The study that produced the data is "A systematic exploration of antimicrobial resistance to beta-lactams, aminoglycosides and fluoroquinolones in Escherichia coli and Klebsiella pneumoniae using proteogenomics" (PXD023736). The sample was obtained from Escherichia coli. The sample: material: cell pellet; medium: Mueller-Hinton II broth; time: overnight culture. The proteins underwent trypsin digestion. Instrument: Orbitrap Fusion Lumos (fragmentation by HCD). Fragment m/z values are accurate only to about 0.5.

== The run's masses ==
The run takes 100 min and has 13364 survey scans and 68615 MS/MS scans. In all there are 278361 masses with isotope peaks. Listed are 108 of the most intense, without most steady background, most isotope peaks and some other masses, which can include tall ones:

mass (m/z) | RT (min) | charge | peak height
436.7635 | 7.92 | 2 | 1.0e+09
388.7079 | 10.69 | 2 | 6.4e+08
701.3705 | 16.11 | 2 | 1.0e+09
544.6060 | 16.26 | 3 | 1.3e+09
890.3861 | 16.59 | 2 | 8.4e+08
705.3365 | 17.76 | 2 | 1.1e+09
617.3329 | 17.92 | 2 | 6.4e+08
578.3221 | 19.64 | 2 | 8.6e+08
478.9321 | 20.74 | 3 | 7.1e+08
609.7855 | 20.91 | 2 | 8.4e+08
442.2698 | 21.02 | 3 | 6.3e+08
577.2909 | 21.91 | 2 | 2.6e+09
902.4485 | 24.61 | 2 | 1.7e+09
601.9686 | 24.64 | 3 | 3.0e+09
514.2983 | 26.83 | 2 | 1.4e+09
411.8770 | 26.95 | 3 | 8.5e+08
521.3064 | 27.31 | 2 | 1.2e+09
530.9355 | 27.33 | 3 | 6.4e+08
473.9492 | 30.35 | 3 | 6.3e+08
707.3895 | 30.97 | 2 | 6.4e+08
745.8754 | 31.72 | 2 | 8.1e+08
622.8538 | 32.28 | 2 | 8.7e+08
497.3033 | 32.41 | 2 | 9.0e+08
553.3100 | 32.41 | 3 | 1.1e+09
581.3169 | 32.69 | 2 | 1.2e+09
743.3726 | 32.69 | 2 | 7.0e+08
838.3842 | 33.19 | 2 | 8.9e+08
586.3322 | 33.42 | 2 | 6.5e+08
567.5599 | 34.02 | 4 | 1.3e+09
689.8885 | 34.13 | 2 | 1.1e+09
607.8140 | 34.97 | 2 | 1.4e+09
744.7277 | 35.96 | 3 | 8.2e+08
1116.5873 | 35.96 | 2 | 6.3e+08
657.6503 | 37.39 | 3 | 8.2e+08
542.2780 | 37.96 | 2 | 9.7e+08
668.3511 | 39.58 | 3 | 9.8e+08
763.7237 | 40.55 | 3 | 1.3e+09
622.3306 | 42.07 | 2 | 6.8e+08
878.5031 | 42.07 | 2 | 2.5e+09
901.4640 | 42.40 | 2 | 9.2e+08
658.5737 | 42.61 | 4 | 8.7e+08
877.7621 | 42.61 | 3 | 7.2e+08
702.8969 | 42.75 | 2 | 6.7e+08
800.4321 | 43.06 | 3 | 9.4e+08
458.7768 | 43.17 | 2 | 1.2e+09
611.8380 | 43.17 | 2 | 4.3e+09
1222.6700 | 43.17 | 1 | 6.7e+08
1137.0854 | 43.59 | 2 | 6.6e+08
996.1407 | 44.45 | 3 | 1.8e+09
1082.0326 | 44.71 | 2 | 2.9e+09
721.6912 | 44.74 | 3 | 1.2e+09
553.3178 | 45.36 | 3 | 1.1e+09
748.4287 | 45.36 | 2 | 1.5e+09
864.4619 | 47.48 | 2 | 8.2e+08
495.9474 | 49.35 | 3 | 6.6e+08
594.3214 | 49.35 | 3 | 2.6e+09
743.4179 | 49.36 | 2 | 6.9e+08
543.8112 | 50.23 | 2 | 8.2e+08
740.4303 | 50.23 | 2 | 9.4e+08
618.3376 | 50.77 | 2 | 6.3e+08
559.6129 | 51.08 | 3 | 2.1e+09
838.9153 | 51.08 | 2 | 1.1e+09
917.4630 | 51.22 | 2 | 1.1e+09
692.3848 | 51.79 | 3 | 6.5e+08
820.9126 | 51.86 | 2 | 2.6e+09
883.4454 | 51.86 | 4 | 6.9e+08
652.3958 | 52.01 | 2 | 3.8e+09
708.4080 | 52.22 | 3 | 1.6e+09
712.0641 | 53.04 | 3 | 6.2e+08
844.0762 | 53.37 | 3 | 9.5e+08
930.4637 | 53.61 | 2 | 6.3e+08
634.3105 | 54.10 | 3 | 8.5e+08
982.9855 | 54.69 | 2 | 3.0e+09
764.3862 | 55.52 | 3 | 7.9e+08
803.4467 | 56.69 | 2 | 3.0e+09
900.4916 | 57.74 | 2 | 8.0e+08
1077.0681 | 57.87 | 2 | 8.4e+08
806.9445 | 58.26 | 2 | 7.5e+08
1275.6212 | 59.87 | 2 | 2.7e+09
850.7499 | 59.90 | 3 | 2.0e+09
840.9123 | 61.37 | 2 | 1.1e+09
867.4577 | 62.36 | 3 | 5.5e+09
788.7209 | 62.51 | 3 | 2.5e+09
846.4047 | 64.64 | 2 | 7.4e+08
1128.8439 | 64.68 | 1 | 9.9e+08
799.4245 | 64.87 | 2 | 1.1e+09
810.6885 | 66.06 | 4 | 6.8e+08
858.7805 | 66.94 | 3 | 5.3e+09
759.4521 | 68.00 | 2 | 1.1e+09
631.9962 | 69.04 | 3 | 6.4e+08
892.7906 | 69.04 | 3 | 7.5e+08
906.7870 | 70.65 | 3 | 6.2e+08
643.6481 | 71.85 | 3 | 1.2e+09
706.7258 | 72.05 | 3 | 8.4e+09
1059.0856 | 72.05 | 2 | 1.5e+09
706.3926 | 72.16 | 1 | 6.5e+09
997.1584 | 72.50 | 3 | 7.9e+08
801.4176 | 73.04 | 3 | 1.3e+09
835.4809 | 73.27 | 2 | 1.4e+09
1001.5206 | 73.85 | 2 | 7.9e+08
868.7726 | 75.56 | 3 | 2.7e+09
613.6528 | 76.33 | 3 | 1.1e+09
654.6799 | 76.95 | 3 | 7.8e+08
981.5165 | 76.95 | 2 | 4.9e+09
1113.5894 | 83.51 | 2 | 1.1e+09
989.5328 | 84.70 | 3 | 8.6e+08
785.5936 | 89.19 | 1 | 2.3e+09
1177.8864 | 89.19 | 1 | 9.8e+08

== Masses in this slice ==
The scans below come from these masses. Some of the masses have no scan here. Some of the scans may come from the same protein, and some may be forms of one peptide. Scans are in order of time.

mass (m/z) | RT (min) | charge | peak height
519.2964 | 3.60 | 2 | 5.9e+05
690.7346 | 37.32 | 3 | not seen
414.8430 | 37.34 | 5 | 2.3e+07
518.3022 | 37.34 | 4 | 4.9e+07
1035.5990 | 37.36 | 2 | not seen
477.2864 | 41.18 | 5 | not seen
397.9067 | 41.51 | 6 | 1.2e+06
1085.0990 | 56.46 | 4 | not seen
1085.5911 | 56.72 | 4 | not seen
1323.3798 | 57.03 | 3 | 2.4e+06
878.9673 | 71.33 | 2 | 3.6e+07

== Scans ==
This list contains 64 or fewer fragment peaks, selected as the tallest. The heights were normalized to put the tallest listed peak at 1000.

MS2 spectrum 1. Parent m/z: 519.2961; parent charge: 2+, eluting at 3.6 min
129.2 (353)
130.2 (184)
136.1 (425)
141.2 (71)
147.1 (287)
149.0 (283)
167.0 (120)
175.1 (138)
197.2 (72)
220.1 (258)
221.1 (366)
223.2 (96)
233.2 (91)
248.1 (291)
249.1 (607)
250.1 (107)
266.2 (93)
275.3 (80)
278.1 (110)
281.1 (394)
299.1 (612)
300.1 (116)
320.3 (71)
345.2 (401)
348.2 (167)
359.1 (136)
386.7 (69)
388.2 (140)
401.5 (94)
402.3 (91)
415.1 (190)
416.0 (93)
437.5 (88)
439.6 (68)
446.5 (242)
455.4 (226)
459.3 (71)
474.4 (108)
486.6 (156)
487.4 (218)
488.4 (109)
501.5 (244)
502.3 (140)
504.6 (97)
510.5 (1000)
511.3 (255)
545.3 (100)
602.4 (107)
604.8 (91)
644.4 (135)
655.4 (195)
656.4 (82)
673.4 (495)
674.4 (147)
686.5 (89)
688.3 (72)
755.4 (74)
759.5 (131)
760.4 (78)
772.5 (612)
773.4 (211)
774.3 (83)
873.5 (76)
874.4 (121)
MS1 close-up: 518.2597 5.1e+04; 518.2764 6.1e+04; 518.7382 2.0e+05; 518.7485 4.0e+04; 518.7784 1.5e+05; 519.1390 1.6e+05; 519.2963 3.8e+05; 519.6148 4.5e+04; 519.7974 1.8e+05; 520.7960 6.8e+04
Candidates:
1. QHVADRLAK, secure, 99%
Source protein: Ribosome-associated factor Y (yfiA, P0AD51)
Peak labels: p-H2O²⁺ (510.5), y7 (772.5), b2-NH3 (249.1), y6 (673.4), y1-H2O (129.2), b2-H2O (248.1), y1 (147.1), y8²⁺ (455.4), y4 (487.4), y7 13C (773.4), y6-H2O (655.4), b3-NH3 (348.2), y6 13C (674.4), b8-NH3 (874.4), y5 (602.4), b2 (266.2), y6-H2O 13C (656.4), b8-H2O (873.5), y7-NH3 (755.4), y7²⁺ (386.7)

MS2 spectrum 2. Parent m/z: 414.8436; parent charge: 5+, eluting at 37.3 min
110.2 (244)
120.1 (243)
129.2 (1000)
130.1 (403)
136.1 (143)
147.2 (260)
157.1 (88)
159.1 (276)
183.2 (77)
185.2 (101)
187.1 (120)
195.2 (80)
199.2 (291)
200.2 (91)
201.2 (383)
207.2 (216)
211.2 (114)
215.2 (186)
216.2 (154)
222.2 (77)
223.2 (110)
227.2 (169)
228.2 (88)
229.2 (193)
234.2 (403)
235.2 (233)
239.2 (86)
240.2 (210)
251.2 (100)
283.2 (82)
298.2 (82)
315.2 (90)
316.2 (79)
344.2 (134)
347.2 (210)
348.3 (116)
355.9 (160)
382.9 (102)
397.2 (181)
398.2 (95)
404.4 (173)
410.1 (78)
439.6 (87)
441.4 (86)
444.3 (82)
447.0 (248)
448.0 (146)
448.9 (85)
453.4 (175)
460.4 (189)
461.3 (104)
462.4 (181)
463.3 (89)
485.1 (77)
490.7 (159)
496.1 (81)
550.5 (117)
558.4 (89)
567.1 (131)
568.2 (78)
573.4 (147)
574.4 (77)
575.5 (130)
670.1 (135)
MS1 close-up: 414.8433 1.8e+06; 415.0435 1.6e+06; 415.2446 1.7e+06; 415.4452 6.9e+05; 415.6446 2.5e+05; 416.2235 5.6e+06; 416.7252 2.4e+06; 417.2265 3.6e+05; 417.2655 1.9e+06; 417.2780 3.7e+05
Candidates:
1. LEKWQTHLINPHIILSK, secure, 99%
Source protein: Ribosome-associated factor Y (yfiA, P0AD51)
Peak labels: y1-H2O (129.2), y2 (234.2), W immonium (159.1), y1 (147.2), H immonium (110.2), y3 (347.2), y4 (460.4), a2 (215.2), y5 (573.4), b9²⁺ or b14³⁺ (575.5)

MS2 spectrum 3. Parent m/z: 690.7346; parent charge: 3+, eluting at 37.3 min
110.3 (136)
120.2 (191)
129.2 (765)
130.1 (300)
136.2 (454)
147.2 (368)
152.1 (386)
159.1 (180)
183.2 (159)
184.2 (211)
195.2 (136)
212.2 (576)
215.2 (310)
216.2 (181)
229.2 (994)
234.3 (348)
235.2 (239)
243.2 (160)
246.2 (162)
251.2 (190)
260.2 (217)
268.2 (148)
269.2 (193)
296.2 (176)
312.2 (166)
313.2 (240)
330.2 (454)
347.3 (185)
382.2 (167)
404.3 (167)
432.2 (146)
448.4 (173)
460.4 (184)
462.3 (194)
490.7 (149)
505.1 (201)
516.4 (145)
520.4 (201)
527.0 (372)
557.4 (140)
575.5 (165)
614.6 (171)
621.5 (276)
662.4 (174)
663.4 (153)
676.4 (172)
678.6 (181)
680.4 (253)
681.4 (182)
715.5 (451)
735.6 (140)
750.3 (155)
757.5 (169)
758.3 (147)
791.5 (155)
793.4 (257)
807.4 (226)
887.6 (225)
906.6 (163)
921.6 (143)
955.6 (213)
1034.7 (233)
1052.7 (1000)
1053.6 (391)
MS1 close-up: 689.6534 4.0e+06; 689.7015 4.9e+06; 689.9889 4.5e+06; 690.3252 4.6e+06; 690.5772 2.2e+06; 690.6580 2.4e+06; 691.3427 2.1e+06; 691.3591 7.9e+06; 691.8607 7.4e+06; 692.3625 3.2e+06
The same neutral mass as scan 2, in a different charge state and at about the same time. Recurring here: that scan's y1, y2, y3 and y4.
Candidates:
1. LEKWQTHLINPHIILSK, secure, 99%
Source protein: Ribosome-associated factor Y (yfiA, P0AD51)
Peak labels: y1-H2O (129.2), y1 (147.2), y2 (234.3), a2 (215.2), y9 (1034.7), y7 (807.4), b7²⁺ (462.3), y3 (347.3), y4 (460.4), W immonium (159.1), y13²⁺ (757.5), y7²⁺ (404.3), b9²⁺ or b14³⁺ (575.5), b2 (243.2), y8 (921.6), b4 (557.4), H immonium (110.3)

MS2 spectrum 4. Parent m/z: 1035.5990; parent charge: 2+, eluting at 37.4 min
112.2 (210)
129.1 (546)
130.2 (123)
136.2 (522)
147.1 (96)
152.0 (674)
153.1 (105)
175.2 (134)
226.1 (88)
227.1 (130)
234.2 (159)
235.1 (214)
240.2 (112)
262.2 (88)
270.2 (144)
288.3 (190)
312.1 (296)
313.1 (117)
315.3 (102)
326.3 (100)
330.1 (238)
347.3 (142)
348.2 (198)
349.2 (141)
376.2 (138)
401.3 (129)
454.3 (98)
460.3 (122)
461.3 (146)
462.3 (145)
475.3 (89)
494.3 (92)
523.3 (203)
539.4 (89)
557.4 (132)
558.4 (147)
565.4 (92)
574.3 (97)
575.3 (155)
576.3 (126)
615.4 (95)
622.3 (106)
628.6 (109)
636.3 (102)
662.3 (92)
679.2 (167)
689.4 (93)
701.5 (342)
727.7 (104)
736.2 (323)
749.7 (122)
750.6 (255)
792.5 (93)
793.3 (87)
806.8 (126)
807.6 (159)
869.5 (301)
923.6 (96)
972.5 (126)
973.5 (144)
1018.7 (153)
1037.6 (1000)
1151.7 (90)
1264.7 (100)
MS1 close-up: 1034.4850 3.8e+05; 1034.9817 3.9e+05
The same neutral mass as scan 3, in a different charge state and at about the same time. Recurring here: that scan's b4, y1, y2, y3, y4 and y7.
Candidates:
1. LEKWQTHLINPHIILSK, probable, 90%
Source protein: Ribosome-associated factor Y (yfiA, P0AD51)
Peak labels: y1-H2O (129.1), y3-NH3 (330.1), y2 (234.2), y7 (807.6), y8²⁺ (461.3), y3 (347.3), b4 (557.4), y4 (460.3), y10²⁺ (574.3), b7 (923.6), y1 (147.1), b4-H2O (539.4)

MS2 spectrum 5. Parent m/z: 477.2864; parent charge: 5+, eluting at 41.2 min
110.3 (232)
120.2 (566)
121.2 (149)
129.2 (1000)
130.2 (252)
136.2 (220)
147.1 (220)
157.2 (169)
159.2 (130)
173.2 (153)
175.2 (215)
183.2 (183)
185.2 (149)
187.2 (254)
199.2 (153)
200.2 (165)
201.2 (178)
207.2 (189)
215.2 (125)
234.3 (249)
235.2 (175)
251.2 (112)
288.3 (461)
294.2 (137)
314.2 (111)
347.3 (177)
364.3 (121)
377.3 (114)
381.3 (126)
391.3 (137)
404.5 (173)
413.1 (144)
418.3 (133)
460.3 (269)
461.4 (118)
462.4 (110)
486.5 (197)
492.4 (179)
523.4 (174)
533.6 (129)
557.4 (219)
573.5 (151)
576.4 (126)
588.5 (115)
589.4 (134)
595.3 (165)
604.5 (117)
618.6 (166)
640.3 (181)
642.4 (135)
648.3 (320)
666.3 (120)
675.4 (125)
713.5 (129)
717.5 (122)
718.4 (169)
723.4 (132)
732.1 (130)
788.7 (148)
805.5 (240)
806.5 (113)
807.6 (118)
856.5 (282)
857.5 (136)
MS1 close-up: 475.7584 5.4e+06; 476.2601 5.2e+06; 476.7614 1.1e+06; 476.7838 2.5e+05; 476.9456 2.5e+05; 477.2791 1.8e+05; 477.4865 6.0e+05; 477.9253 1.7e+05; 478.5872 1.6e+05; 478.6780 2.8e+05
Compared with scan 4, this peptide measures about 312.21 Da heavier. Recurring here: scan 4's y1, y2, y3, y4 and y7.
Candidates:
1. LAKLEKWQTHLINPHIILSK, secure, 99%
Source protein: Ribosome-associated factor Y (yfiA, P0AD51)
Peak labels: y1-H2O (129.2), y4 (460.3), y2 (234.3), H immonium (110.3), y1 (147.1), y3 (347.3), a2 or b3²⁺ (157.2), b10²⁺ (618.6), y5 (573.5), b2 (185.2), b13²⁺ (788.7), W immonium (159.2), y7 (807.6)

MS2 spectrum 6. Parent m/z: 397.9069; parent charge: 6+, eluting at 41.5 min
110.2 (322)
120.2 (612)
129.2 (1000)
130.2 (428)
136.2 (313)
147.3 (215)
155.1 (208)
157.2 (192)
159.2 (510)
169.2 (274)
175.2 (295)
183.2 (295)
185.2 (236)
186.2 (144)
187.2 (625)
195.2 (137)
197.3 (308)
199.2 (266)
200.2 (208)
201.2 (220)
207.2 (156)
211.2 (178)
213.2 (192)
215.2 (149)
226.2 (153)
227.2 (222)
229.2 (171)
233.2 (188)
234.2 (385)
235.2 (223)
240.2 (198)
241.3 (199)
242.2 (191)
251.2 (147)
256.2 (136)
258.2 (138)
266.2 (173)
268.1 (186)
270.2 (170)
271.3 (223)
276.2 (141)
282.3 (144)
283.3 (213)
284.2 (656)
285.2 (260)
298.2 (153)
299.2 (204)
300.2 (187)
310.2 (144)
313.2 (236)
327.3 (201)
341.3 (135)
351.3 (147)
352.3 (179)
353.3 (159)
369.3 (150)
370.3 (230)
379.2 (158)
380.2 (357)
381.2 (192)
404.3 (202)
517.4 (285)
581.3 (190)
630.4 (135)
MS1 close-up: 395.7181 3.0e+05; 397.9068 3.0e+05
Same neutral mass as scan 5, at another charge and at about the same time. Shared peaks include that scan's b2, y1 and y2.
Candidates:
1. LAKLEKWQTHLINPHIILSK, probable, 90%
Source protein: Ribosome-associated factor Y (yfiA, P0AD51)
Peak labels: y1-H2O (129.2), W immonium (159.2), y2 (234.2), H immonium (110.2), b2 (185.2), b3 (313.2), y1 (147.3), a2 or b3²⁺ (157.2)

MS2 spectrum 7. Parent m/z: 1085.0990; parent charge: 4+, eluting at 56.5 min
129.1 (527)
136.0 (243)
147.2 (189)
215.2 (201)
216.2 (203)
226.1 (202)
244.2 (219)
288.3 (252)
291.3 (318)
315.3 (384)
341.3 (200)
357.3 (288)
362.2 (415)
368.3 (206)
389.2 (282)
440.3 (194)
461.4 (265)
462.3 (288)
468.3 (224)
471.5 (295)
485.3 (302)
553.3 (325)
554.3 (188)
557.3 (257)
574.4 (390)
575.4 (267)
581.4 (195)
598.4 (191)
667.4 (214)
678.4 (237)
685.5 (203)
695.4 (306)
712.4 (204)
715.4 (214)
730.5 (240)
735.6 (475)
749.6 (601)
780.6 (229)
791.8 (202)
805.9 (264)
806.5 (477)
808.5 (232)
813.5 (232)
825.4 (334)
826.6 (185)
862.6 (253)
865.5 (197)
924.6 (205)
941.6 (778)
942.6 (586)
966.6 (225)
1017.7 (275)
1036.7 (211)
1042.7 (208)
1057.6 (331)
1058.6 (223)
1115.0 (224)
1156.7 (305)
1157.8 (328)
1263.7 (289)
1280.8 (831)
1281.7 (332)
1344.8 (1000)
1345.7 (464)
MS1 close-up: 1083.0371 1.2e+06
Candidates:
1. LEKWQTHLINPHIILSKEPQGFVADATINTPNGVLVASGK selected as M+1, favoured, 75%
2. LEKWQTHLINPHIILSKEPQGFVADATIN[Deamidated]TPNGVLVASGK, outside chance, 5%
3. LEKWQTHLINPHIILSKEPQGFVADATINTPN[Deamidated]GVLVASGK, outside chance, 5%
4. anything else, outside chance, 15%
The 1 Da shift has two readings: isotope or deamidation.
Source protein: Ribosome-associated factor Y (yfiA, P0AD51)
Peak labels for the first candidate: y10 (941.6), b12²⁺ (749.6), y10 13C (942.6), y1-H2O (129.1), y4 (362.2), y6 (574.4), y3 (291.3), y12 (1156.7), y10²⁺ (471.5), b10 (1263.7), b7²⁺ (462.3), y5 (461.4), b4 (557.3), b14²⁺ (862.6), y8 (730.5), b5-H2O (667.4), b8 (1036.7), y11 (1042.7), y10-NH3 (924.6), b5 (685.5), a2 (215.2), y1 (147.2)

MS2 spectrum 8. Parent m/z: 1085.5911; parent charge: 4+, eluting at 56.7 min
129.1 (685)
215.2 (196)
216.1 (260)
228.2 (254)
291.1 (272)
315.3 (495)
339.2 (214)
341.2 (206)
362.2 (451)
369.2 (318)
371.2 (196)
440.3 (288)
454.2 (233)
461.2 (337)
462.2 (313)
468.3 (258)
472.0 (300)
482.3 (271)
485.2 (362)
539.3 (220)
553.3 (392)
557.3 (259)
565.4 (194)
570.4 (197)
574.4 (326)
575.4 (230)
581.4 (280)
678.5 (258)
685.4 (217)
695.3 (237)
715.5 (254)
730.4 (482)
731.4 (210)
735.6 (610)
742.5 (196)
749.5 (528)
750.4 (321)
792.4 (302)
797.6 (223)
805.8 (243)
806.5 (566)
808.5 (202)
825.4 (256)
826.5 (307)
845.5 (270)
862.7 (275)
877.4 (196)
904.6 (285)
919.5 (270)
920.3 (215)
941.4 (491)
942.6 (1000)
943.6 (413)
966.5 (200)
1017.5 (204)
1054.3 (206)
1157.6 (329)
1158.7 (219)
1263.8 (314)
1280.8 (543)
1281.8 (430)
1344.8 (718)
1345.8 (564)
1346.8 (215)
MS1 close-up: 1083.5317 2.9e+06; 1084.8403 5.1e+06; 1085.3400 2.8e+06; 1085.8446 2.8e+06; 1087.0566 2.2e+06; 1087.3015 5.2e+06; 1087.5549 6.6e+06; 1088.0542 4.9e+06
Candidates:
1. LEKWQTHLINPHIILSKEPQGFVADATINTPN[Deamidated]GVLVASGK selected as M+2, probable, 90%
Source protein: Ribosome-associated factor Y (yfiA, P0AD51)
Peak labels: y10 (942.6), y1-H2O (129.1), b12²⁺ (749.5), y8 (730.4), y4 (362.2), y10 13C (943.6), y5 (461.2), y12 (1157.6), y6 (574.4), b10 (1263.8), y10²⁺ (472.0), b14²⁺ (862.7), y3 (291.1), y9 (845.5), b4 (557.3), b4-H2O (539.3), y12 13C (1158.7), b5 (685.4), y8 13C (731.4), y20²⁺ (966.5), a2 (215.2), b3 (371.2)

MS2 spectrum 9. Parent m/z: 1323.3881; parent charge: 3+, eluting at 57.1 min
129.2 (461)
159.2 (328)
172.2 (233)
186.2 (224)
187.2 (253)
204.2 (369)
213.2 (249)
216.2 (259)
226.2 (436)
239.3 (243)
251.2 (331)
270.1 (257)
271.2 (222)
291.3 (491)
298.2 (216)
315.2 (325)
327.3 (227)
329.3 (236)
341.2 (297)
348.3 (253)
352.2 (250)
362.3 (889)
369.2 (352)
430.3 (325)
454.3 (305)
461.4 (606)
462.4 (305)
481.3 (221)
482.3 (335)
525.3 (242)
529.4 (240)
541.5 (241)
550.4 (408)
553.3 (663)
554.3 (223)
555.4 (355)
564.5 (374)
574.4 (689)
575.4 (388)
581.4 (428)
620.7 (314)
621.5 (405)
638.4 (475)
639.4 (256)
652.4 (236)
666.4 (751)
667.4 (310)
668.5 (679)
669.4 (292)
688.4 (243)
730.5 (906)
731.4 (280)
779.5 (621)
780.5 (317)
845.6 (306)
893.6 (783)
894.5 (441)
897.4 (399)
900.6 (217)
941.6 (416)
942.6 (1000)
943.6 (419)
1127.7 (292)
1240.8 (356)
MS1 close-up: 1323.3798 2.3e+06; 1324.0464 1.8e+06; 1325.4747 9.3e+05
Candidates:
1. WQTHLINPHIILSKEPQGFVADATINTPN[Deamidated]GVLVASGK selected as M+1, uncertain, 55%
2. WQTHLINPHIILSKEPQGFVADATINTPNGVLVASGK selected as M+2, outside chance, 35%
The 1 Da shift has two readings: isotope or deamidation.
Source protein: Ribosome-associated factor Y (yfiA, P0AD51)
Peak labels for the first candidate: y10 (942.6), y8 (730.5), y4 (362.3), b7 (893.6), b5 (666.4), y6 (574.4), b4 (553.3), b6 (779.5), y5 (461.4), y3 (291.3), y1-H2O (129.2), b7 13C (894.5), y10 13C (943.6), b9²⁺ (564.5), y2 (204.2), b10 (1240.8), W immonium (159.2), b2 (315.2), b6 13C (780.5), b5 13C (667.4), y9 (845.6), b9 (1127.7), y8 13C (731.4), y2-NH3 (187.2), a4 (525.3), y2-H2O (186.2), b4 13C (554.3), b2-NH3 (298.2)

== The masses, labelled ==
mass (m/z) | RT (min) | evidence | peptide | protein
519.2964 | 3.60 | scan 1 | QHVADRLAK | yfiA
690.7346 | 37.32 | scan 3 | LEKWQTHLINPHIILSK | yfiA
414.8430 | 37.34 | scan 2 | LEKWQTHLINPHIILSK | yfiA
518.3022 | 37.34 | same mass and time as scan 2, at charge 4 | LEKWQTHLINPHIILSK | yfiA
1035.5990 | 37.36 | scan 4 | LEKWQTHLINPHIILSK | yfiA
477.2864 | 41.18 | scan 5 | LAKLEKWQTHLINPHIILSK | yfiA
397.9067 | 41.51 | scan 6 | LAKLEKWQTHLINPHIILSK | yfiA
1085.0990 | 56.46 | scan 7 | LEKWQTHLINPHIILSKEPQGFVADATINTPNGVLVASGK selected as M+1 (uncertain) | yfiA
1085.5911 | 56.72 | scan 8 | LEKWQTHLINPHIILSKEPQGFVADATINTPN[Deamidated]GVLVASGK selected as M+2 | yfiA
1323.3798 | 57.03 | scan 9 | WQTHLINPHIILSKEPQGFVADATINTPN[Deamidated]GVLVASGK selected as M+1 (uncertain) | yfiA
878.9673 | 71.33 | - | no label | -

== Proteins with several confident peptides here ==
- Scans 1, 2, 3, 4, 5, 6, 7, 8 and 9: 5 peptides of Ribosome-associated factor Y (yfiA, P0AD51). These scans cover residues 18-66 of its 113 residues.